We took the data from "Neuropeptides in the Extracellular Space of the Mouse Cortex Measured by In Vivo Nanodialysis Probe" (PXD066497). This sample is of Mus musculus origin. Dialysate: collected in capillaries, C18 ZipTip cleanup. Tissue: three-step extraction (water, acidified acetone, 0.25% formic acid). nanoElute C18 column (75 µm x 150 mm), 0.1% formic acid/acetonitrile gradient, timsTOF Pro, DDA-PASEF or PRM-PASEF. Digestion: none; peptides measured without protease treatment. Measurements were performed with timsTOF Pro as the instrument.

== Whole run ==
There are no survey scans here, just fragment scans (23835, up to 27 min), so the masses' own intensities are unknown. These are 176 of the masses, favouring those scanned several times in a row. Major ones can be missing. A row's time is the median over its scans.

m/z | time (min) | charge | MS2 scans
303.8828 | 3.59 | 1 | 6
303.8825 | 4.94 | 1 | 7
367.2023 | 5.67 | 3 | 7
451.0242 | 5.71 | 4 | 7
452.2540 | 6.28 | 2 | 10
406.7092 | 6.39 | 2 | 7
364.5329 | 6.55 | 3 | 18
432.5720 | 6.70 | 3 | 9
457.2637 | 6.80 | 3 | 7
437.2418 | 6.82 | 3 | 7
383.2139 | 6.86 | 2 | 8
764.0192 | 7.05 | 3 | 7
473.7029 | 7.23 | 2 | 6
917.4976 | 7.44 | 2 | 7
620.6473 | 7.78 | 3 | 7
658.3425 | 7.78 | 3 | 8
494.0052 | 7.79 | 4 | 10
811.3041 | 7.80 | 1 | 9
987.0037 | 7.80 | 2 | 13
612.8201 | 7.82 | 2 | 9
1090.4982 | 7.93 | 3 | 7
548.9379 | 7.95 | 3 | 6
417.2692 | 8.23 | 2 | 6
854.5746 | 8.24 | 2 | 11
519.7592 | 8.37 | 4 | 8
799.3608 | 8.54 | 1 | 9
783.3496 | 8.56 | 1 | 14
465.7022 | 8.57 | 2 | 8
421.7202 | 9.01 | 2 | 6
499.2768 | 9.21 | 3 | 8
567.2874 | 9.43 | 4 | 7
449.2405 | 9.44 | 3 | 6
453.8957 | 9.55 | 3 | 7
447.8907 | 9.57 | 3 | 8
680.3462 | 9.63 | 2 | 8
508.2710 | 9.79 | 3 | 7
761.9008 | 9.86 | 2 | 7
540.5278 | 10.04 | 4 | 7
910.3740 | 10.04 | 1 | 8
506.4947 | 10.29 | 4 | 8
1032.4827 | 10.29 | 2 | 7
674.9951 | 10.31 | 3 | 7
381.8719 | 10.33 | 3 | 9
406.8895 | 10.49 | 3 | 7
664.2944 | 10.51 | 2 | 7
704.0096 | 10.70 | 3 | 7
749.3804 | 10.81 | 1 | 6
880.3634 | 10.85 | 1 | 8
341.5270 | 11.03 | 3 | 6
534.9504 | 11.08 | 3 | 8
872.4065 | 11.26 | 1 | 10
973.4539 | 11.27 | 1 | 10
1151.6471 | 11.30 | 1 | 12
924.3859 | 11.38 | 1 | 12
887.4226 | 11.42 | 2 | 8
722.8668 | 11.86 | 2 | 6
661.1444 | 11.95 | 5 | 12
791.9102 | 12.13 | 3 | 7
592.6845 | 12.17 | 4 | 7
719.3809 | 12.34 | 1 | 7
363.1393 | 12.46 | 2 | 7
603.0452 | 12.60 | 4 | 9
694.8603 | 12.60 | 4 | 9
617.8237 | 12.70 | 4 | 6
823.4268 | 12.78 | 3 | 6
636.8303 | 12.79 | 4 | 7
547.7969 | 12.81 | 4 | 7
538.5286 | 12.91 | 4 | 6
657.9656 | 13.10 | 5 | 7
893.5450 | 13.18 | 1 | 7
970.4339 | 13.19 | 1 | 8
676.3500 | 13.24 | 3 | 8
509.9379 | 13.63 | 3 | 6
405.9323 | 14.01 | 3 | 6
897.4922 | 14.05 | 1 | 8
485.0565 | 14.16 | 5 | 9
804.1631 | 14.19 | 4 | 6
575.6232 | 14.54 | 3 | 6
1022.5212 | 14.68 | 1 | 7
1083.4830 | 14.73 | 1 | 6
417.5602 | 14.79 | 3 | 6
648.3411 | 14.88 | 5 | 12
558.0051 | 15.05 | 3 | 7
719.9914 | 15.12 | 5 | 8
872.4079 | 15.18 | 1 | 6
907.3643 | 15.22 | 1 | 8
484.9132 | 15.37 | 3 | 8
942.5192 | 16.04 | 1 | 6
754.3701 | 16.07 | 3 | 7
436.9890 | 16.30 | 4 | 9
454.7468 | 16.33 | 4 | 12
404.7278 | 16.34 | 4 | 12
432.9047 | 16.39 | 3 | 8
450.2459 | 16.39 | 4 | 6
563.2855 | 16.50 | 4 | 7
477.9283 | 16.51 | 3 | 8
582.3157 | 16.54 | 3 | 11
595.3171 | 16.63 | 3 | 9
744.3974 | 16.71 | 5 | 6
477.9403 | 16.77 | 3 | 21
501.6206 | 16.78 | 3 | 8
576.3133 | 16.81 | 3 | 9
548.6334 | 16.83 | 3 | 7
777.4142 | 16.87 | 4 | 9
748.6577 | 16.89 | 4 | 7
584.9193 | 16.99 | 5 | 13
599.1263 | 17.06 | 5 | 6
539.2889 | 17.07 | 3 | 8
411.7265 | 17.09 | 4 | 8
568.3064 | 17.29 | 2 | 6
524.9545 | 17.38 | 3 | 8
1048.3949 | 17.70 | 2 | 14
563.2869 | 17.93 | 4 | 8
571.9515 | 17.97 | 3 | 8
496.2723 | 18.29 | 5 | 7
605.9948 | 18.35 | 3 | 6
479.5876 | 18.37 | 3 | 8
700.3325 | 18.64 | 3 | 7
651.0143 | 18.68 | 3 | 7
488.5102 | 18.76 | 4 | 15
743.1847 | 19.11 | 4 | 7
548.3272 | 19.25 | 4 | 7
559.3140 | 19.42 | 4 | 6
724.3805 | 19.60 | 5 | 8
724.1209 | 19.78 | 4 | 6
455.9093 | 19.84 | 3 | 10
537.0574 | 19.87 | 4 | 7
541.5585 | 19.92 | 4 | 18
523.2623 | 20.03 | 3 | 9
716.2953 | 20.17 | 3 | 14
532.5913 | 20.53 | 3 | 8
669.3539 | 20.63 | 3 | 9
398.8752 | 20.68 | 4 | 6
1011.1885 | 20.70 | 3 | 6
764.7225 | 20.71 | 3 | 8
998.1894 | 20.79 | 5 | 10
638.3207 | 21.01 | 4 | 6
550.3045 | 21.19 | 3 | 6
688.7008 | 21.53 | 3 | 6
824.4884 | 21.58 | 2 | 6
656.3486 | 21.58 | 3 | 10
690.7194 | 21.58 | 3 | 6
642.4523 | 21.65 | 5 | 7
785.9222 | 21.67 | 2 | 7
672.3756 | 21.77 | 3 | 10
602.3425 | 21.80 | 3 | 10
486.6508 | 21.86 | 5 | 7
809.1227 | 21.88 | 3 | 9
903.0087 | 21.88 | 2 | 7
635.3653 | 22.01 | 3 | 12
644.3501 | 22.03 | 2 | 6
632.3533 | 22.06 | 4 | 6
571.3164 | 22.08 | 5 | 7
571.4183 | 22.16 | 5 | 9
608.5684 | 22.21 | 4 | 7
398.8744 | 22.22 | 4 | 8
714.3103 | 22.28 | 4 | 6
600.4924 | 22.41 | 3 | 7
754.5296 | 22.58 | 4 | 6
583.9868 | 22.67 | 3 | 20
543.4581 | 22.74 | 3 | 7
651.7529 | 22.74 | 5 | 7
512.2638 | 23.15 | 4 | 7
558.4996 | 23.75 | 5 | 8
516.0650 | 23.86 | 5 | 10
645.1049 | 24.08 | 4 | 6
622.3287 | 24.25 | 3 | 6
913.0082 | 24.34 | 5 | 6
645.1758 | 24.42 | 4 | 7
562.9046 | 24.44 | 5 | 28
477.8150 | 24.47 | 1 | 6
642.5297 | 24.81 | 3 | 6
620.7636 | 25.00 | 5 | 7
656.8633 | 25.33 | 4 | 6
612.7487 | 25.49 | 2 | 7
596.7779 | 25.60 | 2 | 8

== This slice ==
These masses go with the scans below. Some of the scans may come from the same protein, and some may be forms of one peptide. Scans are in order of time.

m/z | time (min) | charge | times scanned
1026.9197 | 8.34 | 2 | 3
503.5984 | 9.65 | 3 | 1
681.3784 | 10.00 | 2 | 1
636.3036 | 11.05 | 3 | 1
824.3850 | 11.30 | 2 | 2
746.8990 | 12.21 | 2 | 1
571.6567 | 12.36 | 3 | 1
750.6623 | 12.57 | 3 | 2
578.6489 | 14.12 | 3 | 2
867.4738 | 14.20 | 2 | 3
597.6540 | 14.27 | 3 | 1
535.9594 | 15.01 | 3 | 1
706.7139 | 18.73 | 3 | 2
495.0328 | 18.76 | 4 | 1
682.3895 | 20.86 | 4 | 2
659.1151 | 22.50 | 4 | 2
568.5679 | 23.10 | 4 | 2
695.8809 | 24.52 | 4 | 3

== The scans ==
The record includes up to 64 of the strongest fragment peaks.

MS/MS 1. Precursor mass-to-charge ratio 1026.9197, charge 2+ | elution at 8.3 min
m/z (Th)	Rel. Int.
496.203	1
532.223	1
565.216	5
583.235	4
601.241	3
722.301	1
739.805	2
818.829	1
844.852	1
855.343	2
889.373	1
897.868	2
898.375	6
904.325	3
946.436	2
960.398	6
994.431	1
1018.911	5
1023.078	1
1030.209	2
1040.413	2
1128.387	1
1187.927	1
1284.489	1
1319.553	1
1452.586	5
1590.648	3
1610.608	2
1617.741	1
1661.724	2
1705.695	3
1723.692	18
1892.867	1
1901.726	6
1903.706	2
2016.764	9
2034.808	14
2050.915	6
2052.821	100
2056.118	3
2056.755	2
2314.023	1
Candidate: EEAPSSPAEDEHNQNGNLD
Certainty: probable
Protein: Dual specificity calcium/calmodulin-dependent 3',5'-cyclic nucleotide phosphodiesterase 1B (Pde1b, Q01065)
Assignments:
496.203  b(5)-H2O
532.223  y(5)
583.235  b(6)-H2O
601.241  b(6)
889.373  y(17)-NH3++
897.868  y(17)++
898.375  b(9)
960.398  b(18)++
1040.413  y(9)
1284.489  y(11)
1452.586  y(13)
1705.695  y(16)-H2O
1723.692  y(16)
2052.821  p

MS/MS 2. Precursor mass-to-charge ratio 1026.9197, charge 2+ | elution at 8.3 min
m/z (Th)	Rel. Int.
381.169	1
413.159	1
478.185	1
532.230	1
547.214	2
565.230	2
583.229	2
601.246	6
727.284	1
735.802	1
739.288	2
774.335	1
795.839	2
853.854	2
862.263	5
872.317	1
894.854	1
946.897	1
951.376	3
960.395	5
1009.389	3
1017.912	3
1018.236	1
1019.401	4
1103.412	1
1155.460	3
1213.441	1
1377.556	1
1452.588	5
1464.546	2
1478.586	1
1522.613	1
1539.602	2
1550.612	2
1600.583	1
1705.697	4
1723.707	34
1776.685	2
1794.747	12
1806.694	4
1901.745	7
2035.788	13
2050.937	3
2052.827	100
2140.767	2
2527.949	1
Same precursor as scan 1 and at about the same time. Shared peaks include that scan's b(6), b(18)++, y(5), y(13) and y(16).
Candidate: EEAPSSPAEDEHNQNGNLD
Certainty: secure
Protein: Dual specificity calcium/calmodulin-dependent 3',5'-cyclic nucleotide phosphodiesterase 1B (Pde1b, Q01065)
Assignments:
532.230  y(5)
583.229  b(6)-H2O
601.246  b(6)
774.335  y(7)
853.854  y(16)-NH3++
894.854  b(17)-H2O++
951.376  b(18)-H2O++
960.395  b(18)++
1017.912  p-H2O++
1155.460  y(10)
1452.588  y(13)
1522.613  y(14)-NH3
1539.602  y(14)
1705.697  y(16)-H2O
1723.707  y(16)
1794.747  y(17)
1806.694  b(17)
1901.745  b(18)-H2O
2052.827  p

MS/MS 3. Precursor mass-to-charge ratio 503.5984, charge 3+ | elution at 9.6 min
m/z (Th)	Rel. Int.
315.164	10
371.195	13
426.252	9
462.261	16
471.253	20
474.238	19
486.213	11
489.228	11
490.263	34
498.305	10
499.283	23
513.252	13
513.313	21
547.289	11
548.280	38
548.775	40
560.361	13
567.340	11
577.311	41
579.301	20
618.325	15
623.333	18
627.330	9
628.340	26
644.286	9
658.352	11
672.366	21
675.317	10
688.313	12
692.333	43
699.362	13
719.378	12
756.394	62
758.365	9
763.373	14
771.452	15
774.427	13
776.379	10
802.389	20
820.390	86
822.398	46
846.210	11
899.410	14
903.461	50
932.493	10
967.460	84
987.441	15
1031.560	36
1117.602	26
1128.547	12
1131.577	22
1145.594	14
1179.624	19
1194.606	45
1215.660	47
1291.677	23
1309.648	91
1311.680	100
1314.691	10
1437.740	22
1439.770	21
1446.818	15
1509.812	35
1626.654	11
Candidate: AKDVKFGADARALM[Oxidation]
Certainty: secure
Protein: 60 kDa heat shock protein, mitochondrial (Hspd1, P63038)
Assignments:
315.164  b(3)
490.263  int. DVKF
513.313  y(5)-CH4SO
548.280  y(10)++
577.311  y(5)
628.340  y(6)-CH4SO
672.366  b(13)++
675.317  y(6)-NH3
692.333  y(6)
719.378  y(13)++
756.394  y(8)-CH4SO
763.373  y(7)
802.389  y(8)-H2O
820.390  y(8)
903.461  y(9)-CH4SO
967.460  y(9)
1031.560  y(10)-CH4SO
1194.606  y(11)
1309.648  y(12)
1437.740  y(13)

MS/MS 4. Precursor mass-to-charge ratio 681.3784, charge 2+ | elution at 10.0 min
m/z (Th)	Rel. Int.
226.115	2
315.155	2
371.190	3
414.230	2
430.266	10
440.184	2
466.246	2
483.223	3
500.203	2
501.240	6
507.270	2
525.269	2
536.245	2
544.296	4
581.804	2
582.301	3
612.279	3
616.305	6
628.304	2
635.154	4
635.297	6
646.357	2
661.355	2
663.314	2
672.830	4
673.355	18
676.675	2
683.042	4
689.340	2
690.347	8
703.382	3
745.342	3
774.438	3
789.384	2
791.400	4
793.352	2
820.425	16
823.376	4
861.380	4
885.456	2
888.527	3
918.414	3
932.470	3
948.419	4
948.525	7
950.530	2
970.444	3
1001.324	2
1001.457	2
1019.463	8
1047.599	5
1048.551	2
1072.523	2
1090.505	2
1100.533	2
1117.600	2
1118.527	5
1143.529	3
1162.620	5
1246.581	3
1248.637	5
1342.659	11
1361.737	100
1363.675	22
Relative to scan 3, this peptide measures about 147.03 Da lighter. Moved by the same mass: that scan's y(8) to 673.355 (y(7) here), y(9) to 820.425 (y(8) here), y(12) to 1162.620 (y(11) here).
Candidate: AKDVKFGADARAL
Certainty: secure
Protein: 60 kDa heat shock protein, mitochondrial (Hspd1, P63038)
Assignments:
414.230  b(4)
430.266  y(4)
466.246  y(9)-NH3++
581.804  y(11)++
673.355  y(7)
820.425  y(8)
932.470  b(9)
948.525  y(9)
1047.599  y(10)
1162.620  y(11)
1361.737  p

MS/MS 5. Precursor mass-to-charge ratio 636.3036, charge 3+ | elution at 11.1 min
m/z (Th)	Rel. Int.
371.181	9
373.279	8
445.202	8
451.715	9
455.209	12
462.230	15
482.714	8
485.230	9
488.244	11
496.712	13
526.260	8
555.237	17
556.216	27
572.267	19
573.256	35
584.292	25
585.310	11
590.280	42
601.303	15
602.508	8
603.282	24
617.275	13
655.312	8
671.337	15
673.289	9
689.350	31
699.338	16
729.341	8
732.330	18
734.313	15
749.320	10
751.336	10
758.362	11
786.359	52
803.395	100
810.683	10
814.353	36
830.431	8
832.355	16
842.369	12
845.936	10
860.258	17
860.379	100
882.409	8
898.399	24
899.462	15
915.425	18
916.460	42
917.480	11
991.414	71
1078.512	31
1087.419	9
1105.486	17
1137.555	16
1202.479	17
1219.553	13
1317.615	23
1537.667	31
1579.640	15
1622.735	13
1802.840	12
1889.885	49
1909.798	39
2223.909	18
Candidate: MKEVDEQMLNVQNKNS
Certainty: secure
Protein: Tubulin beta-5 chain (Tubb5, P99024) (or a close relative)
Assignments:
371.181  b(3)-H2O
445.202  y(4)-NH3
462.230  y(4)
488.244  b(4)
572.267  y(5)-H2O
573.256  y(5)-NH3
590.280  y(5)
603.282  b(5)
671.337  y(6)-H2O
689.350  y(6)
732.330  b(6)
751.336  y(13)-NH3++
786.359  y(7)-NH3
803.395  y(7)
842.369  b(7)-H2O
860.379  b(7)
899.462  y(8)-NH3
991.414  b(8)
1317.615  b(11)

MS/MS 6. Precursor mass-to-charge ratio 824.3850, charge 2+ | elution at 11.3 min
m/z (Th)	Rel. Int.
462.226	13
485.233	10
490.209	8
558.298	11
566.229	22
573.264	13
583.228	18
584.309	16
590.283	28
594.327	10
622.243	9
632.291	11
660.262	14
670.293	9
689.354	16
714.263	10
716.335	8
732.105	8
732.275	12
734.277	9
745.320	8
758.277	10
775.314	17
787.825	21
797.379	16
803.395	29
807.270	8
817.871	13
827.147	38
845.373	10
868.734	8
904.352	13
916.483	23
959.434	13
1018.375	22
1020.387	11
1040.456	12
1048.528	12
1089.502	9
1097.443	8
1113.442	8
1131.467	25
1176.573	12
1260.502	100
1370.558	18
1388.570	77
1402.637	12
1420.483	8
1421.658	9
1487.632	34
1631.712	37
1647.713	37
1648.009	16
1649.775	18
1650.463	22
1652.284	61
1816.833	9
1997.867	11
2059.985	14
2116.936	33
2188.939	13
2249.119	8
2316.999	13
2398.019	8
Relative to scan 5, the neutral mass is about 259.13 Da lighter. Shared peaks include that scan's y(4), y(5), y(6) and y(7). Shifted by that mass: that scan's b(8) to 732.275 (b(6) here).
Candidate: EVDEQMLNVQNKNS
Certainty: probable
Protein: Tubulin beta-5 chain (Tubb5, P99024) (or a close relative)
Assignments:
462.226  y(4)
573.264  y(5)-NH3
583.228  b(5)-H2O
590.283  y(5)
689.354  y(6)
714.263  b(6)-H2O
732.275  b(6)
803.395  y(7)
845.373  b(7)
916.483  y(8)
1040.456  b(9)-H2O
1402.637  y(12)-NH3

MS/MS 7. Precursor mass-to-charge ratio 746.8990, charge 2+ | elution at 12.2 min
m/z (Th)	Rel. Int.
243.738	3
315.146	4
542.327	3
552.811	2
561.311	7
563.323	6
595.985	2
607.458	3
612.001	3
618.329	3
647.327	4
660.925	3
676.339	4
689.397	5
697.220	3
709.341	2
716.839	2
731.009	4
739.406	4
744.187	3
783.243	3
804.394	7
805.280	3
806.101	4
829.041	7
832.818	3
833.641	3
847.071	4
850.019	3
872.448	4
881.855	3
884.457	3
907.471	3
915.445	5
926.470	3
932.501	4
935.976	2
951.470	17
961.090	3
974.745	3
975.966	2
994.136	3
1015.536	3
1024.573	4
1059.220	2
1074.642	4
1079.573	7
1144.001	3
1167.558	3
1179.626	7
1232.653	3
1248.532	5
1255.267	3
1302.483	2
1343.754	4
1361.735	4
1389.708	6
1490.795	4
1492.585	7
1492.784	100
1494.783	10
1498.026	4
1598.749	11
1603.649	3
Compared with scan 3, this peptide measures about 15.99 Da lighter. Moved by the same mass: scan 3's y(5) to 561.311, y(6) to 676.339, y(8) to 804.394, y(9) to 951.470.
Candidate: AKDVKFGADARALM
Certainty: secure
Protein: 60 kDa heat shock protein, mitochondrial (Hspd1, P63038)
Assignments:
542.327  b(5)
561.311  y(5)
647.327  y(12)++
676.339  y(6)
689.397  b(6)
804.394  y(8)
915.445  b(9)-NH3
932.501  b(9)
951.470  y(9)
1079.573  y(10)
1343.754  b(13)
1492.784  p

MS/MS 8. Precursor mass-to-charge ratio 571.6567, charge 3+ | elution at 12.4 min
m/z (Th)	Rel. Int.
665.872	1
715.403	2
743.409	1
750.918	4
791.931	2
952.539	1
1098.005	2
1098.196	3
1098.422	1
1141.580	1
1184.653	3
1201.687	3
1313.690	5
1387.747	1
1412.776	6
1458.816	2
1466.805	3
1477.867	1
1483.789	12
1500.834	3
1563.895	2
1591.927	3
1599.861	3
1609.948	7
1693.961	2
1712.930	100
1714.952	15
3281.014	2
Candidate: [Acetyl]-AVAVEGARRKERILC
Certainty: probable
Protein: Phosphomannomutase 1 (Pmm1, O35621)
Assignments:
665.872  y(11)++
715.403  y(12)++
750.918  y(13)++
1184.653  y(10)-NH3
1201.687  y(10)
1313.690  y(11)-NH3
1412.776  y(12)-NH3
1500.834  y(13)
1591.927  b(14)

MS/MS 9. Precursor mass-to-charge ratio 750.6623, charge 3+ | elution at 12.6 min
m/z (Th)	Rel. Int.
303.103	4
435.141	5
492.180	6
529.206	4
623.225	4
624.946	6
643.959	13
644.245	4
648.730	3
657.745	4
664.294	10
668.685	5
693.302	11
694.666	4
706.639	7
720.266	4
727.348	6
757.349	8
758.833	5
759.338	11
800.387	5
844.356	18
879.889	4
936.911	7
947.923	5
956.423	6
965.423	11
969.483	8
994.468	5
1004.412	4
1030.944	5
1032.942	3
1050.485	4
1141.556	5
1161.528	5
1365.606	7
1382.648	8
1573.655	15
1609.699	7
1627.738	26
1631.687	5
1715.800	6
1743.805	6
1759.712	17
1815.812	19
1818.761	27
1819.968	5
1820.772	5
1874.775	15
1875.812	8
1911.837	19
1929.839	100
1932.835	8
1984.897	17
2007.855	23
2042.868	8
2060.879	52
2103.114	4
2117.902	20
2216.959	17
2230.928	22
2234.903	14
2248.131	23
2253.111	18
Candidate: EIPKEEKDPGMGAMGGMGGGMGGG
Certainty: probable
Protein: 60 kDa heat shock protein, mitochondrial (Hspd1, P63038)
Assignments:
492.180  y(7)
623.225  y(8)
757.349  b(14)++
879.889  b(17)++
936.911  b(19)++
956.423  b(20)-H2O++
965.423  b(20)++
969.483  b(8)
1004.412  y(22)++
1030.944  b(21)++
1382.648  b(13)
1627.738  b(16)
1815.812  b(18)
1911.837  b(20)-H2O
1929.839  b(20)
2042.868  b(21)-H2O
2060.879  b(21)
2117.902  b(22)

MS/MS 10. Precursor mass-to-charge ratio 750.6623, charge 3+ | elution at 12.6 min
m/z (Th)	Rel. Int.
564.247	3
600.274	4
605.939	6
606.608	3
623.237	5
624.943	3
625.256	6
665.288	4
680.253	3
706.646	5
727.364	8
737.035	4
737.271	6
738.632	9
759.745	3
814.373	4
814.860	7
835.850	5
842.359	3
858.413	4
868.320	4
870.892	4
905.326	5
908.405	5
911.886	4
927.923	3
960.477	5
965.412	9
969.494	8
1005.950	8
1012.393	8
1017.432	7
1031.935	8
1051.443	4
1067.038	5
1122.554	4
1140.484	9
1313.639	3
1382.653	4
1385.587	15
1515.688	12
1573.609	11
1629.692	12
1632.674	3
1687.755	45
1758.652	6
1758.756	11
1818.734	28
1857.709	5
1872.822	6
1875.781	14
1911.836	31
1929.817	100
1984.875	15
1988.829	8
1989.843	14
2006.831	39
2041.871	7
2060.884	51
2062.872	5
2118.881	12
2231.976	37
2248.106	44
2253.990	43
Same precursor as scan 9 and at about the same time. Recurring here: that scan's b(8), b(13), b(20), b(20)++, b(21) and y(8).
Candidate: EIPKEEKDPGMGAMGGMGGGMGGG
Certainty: probable
Protein: 60 kDa heat shock protein, mitochondrial (Hspd1, P63038)
Assignments:
623.237  y(8)
680.253  y(9)
727.364  int. PKEEKD
737.271  y(10)
814.373  b(16)++
868.320  y(11)
870.892  b(17)-H2O++
908.405  b(18)++
927.923  b(19)-H2O++
965.412  b(20)++
969.494  b(8)
1382.653  b(13)
1758.756  b(17)
1872.822  b(19)
1911.836  b(20)-H2O
1929.817  b(20)
1989.843  y(22)-H2O
2060.884  b(21)

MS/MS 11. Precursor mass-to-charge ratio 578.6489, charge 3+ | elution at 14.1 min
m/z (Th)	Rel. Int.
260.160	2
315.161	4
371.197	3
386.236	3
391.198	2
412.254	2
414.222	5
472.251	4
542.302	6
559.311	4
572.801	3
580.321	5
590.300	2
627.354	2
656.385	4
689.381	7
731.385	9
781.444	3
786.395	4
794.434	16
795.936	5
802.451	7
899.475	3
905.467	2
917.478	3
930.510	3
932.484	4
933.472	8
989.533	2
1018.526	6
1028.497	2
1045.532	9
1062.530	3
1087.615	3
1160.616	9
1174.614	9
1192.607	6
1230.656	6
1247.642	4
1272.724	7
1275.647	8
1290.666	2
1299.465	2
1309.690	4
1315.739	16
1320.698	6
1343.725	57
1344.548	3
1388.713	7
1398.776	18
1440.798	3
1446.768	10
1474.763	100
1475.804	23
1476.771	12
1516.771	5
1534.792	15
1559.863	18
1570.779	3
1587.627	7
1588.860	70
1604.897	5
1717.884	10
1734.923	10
Compared with scan 7, the neutral mass is about 241.14 Da heavier. The peaks in common include that scan's b(6), b(9) and b(13). Shifted by that mass: that scan's y(5) to 802.451 (y(7) here), y(6) to 917.478 (y(8) here), y(8) to 1045.532 (y(10) here), y(9) to 1192.607 (y(11) here), y(10) to 1320.698 (y(12) here).
Candidate: AKDVKFGADARALMLQ
Certainty: secure
Protein: 60 kDa heat shock protein, mitochondrial (Hspd1, P63038)
Assignments:
260.160  y(2)
315.161  b(3)
391.198  y(3)
580.321  b(11)++
689.381  b(6)
794.434  b(15)++
802.451  y(7)
899.475  y(8)-H2O
917.478  y(8)
932.484  b(9)
1028.497  y(10)-NH3
1045.532  y(10)
1174.614  y(11)-H2O
1192.607  y(11)
1230.656  b(12)
1315.739  a(13)
1320.698  y(12)
1343.725  b(13)
1446.768  a(14)
1474.763  b(14)
1516.771  y(14)-H2O
1534.792  y(14)

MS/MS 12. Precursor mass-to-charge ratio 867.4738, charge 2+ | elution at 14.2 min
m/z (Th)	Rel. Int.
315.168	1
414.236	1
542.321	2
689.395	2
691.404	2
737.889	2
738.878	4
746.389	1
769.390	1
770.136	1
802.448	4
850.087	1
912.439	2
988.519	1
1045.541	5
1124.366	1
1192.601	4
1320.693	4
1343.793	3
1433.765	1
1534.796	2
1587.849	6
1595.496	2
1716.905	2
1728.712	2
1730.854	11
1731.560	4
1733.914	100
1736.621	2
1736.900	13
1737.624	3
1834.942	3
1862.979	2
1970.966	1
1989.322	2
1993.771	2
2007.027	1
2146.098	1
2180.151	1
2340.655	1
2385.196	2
The same neutral mass as scan 11, in a different charge state and at about the same time. The peaks in common include scan 11's b(3), b(6), y(7), y(10), y(11), y(12) and y(14).
Candidate: AKDVKFGADARALMLQ
Certainty: secure
Protein: 60 kDa heat shock protein, mitochondrial (Hspd1, P63038)
Assignments:
315.168  b(3)
414.236  b(4)
542.321  b(5)
689.395  b(6)
737.889  b(14)++
802.448  y(7)
988.519  y(9)
1045.541  y(10)
1192.601  y(11)
1320.693  y(12)
1534.796  y(14)
1587.849  b(15)
1733.914  p

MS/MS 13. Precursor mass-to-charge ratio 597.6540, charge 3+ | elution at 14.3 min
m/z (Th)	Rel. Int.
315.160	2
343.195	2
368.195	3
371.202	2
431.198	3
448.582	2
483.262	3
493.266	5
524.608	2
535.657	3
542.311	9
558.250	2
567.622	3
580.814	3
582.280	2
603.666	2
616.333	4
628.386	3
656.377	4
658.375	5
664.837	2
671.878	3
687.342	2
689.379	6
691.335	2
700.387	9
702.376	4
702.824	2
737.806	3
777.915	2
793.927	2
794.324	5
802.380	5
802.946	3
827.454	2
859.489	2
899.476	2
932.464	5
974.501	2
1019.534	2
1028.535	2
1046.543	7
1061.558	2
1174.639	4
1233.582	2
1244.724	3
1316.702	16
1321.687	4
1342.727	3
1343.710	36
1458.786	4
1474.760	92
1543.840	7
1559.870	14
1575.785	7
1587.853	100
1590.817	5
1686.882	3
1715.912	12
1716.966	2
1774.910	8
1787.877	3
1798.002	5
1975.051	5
Compared with scan 11, the neutral mass is about 57.02 Da heavier. The peaks in common include scan 11's b(3), b(9), b(13) and b(14). Shifted by that mass: that scan's y(8) to 974.501 (y(9) here).
Candidate: AKDVKFGADARALMLQG
Certainty: favoured
Protein: 60 kDa heat shock protein, mitochondrial (Hspd1, P63038), if the peptide is right
Assignments:
315.160  b(3)
343.195  int. KDV
431.198  y(4)-NH3
493.266  b(10)-H2O++
689.379  y(13)++
859.489  y(8)
932.464  b(9)
974.501  y(9)
1028.535  y(10)-NH3
1343.710  b(13)
1458.786  y(14)-H2O
1474.760  b(14)
1559.870  a(15)
1587.853  b(15)
1715.912  b(16)

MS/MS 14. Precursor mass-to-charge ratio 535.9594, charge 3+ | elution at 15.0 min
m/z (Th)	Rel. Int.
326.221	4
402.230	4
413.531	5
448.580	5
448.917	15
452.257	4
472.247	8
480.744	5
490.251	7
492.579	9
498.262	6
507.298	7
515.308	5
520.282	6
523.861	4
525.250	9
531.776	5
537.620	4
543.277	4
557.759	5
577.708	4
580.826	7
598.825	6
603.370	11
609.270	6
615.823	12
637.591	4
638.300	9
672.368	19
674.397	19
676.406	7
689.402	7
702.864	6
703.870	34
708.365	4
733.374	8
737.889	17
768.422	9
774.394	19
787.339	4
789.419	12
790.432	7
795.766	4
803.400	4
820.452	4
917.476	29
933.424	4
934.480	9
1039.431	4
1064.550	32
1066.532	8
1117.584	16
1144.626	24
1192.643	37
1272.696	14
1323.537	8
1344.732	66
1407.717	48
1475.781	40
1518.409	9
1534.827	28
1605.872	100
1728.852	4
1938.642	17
Relative to scan 7, the neutral mass is about 113.07 Da heavier. Recurring here: scan 7's b(6). Shifted by that mass: scan 7's y(5) to 674.397 (y(6) here), y(6) to 789.419 (y(7) here), y(8) to 917.476 (y(9) here), y(9) to 1064.550 (y(10) here), y(10) to 1192.643 (y(11) here).
Candidate: AKDVKFGADARALML
Certainty: secure
Protein: 60 kDa heat shock protein, mitochondrial (Hspd1, P63038)
Assignments:
603.370  y(5)
615.823  b(12)++
672.368  b(13)++
674.397  y(6)
689.402  b(6)
703.870  y(13)++
737.889  b(14)++
789.419  y(7)
917.476  y(9)
1064.550  y(10)
1192.643  y(11)
1534.827  y(14)
1605.872  p

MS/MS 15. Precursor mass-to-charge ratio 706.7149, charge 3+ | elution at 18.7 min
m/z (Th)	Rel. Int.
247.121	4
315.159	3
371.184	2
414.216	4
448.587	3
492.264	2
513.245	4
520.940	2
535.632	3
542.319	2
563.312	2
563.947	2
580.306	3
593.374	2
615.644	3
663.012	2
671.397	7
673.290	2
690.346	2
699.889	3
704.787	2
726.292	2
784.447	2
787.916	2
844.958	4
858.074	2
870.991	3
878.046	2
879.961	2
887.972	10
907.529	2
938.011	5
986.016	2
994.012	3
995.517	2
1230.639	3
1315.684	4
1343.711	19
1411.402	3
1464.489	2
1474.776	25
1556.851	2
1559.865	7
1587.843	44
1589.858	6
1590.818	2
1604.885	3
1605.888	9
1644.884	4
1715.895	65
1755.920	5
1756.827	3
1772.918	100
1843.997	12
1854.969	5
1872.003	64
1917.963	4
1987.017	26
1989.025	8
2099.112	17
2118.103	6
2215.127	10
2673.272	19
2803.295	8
Against scan 12, the neutral mass is about 384.19 Da heavier. Recurring here: scan 12's b(3), b(5) and b(15).
Candidate: AKDVKFGADARALMLQGVDL
Certainty: probable
Protein: 60 kDa heat shock protein, mitochondrial (Hspd1, P63038)
Assignments:
247.121  y(2)
315.159  b(3)
542.319  b(5)
580.306  b(11)++
994.012  b(19)++
1230.639  b(12)
1343.711  b(13)
1474.776  b(14)
1587.843  b(15)
1715.895  b(16)
1772.918  b(17)
1843.997  a(18)
1854.969  b(18)-NH3
1872.003  b(18)
1987.017  b(19)
2118.103  p

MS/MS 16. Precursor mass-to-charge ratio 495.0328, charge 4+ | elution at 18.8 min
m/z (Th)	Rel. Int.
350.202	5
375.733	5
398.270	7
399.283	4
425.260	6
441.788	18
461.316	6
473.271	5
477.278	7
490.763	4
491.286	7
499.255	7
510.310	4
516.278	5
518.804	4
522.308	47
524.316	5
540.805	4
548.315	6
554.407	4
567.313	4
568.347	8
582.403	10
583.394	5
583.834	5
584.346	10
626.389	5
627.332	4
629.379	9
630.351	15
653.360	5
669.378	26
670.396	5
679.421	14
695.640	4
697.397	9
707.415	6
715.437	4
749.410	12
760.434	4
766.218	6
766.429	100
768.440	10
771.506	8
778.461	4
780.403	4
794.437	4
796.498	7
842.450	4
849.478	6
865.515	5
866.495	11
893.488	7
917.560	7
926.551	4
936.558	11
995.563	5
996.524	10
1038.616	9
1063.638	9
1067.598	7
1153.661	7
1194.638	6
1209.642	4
Candidate: ADLRKLAVNMVPFPRLH
Certainty: secure
Protein: Tubulin beta-5 chain (Tubb5, P99024) (or a close relative)
Assignments:
375.733  b(7)-H2O++
425.260  y(3)
491.286  b(9)++
522.308  y(4)
567.313  b(5)-NH3
584.346  b(5)
669.378  y(5)
679.421  b(6)-H2O
697.397  y(12)++
749.410  y(6)-NH3
766.429  y(6)
865.515  y(7)
996.524  y(8)
1194.638  b(11)-NH3
1209.642  y(10)

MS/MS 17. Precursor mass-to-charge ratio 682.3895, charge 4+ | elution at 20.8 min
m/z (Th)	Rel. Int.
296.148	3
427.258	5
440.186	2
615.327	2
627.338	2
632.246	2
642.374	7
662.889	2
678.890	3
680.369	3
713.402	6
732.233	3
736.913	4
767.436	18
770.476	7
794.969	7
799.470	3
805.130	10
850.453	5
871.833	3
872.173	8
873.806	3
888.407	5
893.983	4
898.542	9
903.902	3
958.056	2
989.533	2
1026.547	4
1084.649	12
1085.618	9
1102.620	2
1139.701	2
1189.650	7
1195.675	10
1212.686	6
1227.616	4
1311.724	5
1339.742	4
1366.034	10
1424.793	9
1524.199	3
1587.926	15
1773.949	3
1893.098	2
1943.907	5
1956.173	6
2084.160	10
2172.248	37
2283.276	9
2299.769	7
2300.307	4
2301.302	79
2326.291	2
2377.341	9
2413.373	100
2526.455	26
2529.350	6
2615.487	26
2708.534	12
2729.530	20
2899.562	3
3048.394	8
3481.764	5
Candidate: [Acetyl]-ASLLQSERVLYLVQGEKKVRAPLS
Certainty: probable
Protein: Dynactin subunit 4 (Dctn4, Q8CBY8)
Assignments:
427.258  b(4)
767.436  y(20)+++
770.476  y(7)
805.130  y(21)+++
850.453  b(15)++
871.833  y(23)+++
872.173  y(23)+++ M+1
1026.547  b(9)
1084.649  y(10)
1195.675  y(11)-NH3
1212.686  y(11)
1587.926  y(14)
1956.173  y(17)
2172.248  y(19)
2283.276  y(20)-NH3
2300.307  y(20)
2413.373  y(21)
2526.455  y(22)

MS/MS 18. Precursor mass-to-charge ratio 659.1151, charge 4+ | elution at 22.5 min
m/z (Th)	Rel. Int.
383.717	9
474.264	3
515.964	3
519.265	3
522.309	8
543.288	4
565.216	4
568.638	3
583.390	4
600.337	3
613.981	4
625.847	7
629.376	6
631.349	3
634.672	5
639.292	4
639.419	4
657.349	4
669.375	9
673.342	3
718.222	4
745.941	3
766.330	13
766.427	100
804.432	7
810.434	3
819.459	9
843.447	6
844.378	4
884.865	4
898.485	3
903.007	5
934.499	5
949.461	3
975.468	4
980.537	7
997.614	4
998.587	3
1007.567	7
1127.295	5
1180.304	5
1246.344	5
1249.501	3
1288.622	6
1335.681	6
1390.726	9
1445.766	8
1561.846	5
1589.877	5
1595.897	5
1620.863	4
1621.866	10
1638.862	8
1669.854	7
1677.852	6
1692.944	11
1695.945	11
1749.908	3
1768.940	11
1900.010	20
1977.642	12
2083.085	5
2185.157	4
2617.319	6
Against scan 16, this peptide measures about 656.33 Da heavier. Recurring here: scan 16's y(4), y(5) and y(6). Moved by the same mass, divided by the ion's charge: scan 16's b(9)++ to 819.459 (b(15)++ here).
Candidate: FPGQLNADLRKLAVNMVPFPRLH
Certainty: probable
Protein: Tubulin beta-5 chain (Tubb5, P99024) (or a close relative)
Assignments:
383.717  y(6)++
522.309  y(4)
543.288  b(5)
669.375  y(5)
766.427  y(6)
819.459  b(15)++
934.499  b(17)++
980.537  y(17)-NH3++
1620.863  b(15)-NH3
1768.940  b(16)

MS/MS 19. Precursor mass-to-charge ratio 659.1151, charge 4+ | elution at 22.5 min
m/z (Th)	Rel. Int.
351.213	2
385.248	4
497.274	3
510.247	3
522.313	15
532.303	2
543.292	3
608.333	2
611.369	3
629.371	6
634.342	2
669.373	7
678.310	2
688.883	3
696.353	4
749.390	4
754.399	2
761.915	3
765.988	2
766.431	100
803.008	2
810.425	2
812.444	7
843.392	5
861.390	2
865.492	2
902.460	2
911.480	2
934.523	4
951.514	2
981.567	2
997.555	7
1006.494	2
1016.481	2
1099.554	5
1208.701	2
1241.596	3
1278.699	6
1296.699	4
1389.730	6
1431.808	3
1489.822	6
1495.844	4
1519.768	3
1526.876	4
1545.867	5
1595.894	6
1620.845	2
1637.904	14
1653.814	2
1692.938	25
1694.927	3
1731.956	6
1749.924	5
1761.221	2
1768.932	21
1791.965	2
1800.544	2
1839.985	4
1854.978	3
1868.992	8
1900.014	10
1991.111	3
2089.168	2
The same precursor as scan 18 and at about the same time. Recurring here: that scan's b(5), b(16), y(4), y(5) and y(6).
Candidate: FPGQLNADLRKLAVNMVPFPRLH
Certainty: probable
Protein: Tubulin beta-5 chain (Tubb5, P99024) (or a close relative)
Assignments:
522.313  y(4)
543.292  b(5)
669.373  y(5)
688.883  y(12)-NH3++
749.390  y(6)-NH3
766.431  y(6)
843.392  b(8)
865.492  y(7)
934.523  b(17)++
1620.845  b(15)-NH3
1637.904  b(15)
1768.932  b(16)

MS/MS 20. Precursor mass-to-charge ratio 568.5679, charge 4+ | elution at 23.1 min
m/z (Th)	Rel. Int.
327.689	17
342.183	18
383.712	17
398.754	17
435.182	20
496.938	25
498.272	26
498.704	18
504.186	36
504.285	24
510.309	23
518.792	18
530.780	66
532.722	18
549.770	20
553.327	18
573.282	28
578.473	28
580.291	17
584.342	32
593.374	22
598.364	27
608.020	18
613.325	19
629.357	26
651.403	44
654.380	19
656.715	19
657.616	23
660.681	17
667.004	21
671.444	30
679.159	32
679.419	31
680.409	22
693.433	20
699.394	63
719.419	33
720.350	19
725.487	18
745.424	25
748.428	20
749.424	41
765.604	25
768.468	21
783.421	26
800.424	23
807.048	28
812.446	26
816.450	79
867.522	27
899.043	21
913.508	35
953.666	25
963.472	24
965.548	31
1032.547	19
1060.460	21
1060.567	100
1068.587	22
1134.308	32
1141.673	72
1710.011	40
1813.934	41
Relative to scan 16, this peptide measures about 294.14 Da heavier. Shared peaks include scan 16's b(5). Moved by the same mass: that scan's y(4) to 816.450 (y(6) here), y(6) to 1060.567 (y(8) here).
Candidate: ADLRKLAVNMVPFPRLHFF
Certainty: probable
Protein: Tubulin beta-5 chain (Tubb5, P99024) (or a close relative)
Assignments:
530.780  y(8)++
584.342  b(5)
608.020  b(16)+++
679.419  b(6)-H2O
680.409  b(6)-NH3
768.468  b(7)
816.450  y(6)
867.522  b(8)
1060.567  y(8)

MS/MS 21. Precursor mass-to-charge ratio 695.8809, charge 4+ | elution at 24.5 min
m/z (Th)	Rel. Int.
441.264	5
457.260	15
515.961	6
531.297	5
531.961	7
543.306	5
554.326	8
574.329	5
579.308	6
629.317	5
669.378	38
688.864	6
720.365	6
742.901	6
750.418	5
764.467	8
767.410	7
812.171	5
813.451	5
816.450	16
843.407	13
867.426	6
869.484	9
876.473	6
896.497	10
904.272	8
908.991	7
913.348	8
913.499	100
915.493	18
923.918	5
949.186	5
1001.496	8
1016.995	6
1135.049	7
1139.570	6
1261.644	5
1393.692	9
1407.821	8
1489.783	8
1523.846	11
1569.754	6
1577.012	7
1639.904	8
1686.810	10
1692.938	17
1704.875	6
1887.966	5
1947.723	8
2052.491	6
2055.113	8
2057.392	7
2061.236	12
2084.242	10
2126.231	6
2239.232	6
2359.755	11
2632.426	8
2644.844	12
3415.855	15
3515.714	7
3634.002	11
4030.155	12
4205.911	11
Compared with scan 18, this peptide measures about 147.06 Da heavier. Shifted by that mass, divided by the ion's charge: that scan's y(4) to 669.378 (y(5) here), y(5) to 816.450 (y(6) here), y(6) to 913.499 (y(7) here), y(6)++ to 457.260 (y(7)++ here).
Candidate: FPGQLNADLRKLAVNMVPFPRLHF
Certainty: uncertain
Protein: Tubulin beta-5 chain (Tubb5, P99024) (or a close relative), if the peptide is right
Assignments:
457.260  y(7)++
669.378  y(5)
816.450  y(6)
843.407  b(8)
876.473  b(16)-NH3++
913.499  y(7)
1523.846  b(14)

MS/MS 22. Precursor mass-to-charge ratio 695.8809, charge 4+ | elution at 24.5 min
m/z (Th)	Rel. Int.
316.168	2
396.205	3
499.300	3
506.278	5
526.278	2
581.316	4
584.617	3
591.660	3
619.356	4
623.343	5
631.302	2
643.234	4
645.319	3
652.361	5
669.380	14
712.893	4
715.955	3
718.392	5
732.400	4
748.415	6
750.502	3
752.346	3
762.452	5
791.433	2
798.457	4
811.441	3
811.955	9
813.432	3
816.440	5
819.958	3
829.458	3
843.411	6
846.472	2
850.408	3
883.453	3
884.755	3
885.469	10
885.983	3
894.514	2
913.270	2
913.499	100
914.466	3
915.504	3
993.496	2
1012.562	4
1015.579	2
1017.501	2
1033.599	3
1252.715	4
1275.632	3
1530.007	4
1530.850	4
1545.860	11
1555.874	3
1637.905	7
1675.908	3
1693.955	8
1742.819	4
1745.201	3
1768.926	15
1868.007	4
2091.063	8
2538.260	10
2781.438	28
Compared with scan 18, this peptide measures about 147.06 Da heavier. The peaks in common include scan 18's b(16). Moved by the same mass: that scan's y(4) to 669.380 (y(5) here), y(5) to 816.440 (y(6) here), y(6) to 913.499 (y(7) here).
Candidate: FPGQLNADLRKLAVNMVPFPRLHF
Certainty: probable
Protein: Tubulin beta-5 chain (Tubb5, P99024) (or a close relative)
Assignments:
623.343  b(17)+++
652.361  y(5)-NH3
669.380  y(5)
712.893  b(13)++
762.452  b(14)++
816.440  y(6)
843.411  b(8)
913.499  y(7)
1012.562  y(8)
1637.905  b(15)
1768.926  b(16)
1868.007  b(17)

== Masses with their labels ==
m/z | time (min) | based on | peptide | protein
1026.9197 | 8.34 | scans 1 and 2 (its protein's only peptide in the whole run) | EEAPSSPAEDEHNQNGNLD | Pde1b (rests on one peptide)
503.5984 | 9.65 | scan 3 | AKDVKFGADARALM[Oxidation] | Hspd1
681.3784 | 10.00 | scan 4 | AKDVKFGADARAL | Hspd1
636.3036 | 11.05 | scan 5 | MKEVDEQMLNVQNKNS | Tubb5 (or a close relative)
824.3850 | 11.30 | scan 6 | EVDEQMLNVQNKNS | Tubb5 (or a close relative)
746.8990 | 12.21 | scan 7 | AKDVKFGADARALM | Hspd1
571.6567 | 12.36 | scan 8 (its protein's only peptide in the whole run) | [Acetyl]-AVAVEGARRKERILC | Pmm1 (rests on one peptide)
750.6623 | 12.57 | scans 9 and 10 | EIPKEEKDPGMGAMGGMGGGMGGG | Hspd1
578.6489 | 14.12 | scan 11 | AKDVKFGADARALMLQ | Hspd1
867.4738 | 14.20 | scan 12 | AKDVKFGADARALMLQ | Hspd1
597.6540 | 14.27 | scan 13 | AKDVKFGADARALMLQG (uncertain) | Hspd1, if the peptide is right
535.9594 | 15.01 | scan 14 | AKDVKFGADARALML | Hspd1
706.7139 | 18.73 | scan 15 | AKDVKFGADARALMLQGVDL | Hspd1
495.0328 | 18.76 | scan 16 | ADLRKLAVNMVPFPRLH | Tubb5 (or a close relative)
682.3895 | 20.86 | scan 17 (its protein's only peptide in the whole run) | [Acetyl]-ASLLQSERVLYLVQGEKKVRAPLS | Dctn4 (rests on one peptide)
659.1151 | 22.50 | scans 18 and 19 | FPGQLNADLRKLAVNMVPFPRLH | Tubb5 (or a close relative)
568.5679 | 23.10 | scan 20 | ADLRKLAVNMVPFPRLHFF | Tubb5 (or a close relative)
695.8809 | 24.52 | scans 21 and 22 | FPGQLNADLRKLAVNMVPFPRLHF | Tubb5 (or a close relative)

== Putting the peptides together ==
- Scans 3, 4, 7, 9, 10, 11, 12, 14 and 15: 6 peptides of 60 kDa heat shock protein, mitochondrial (Hspd1, P63038). These scans cover residues 27-46 and 548-571 of its 573 residues. Scan 13 may belong here too.
- Scans 5, 6, 16, 18, 19, 20 and 22: 6 peptides of Tubulin beta-5 chain (Tubb5, P99024). These scans cover residues 242-266 and 323-338 of its 444 residues. Each could also come from a close relative. Scan 21 may belong here too.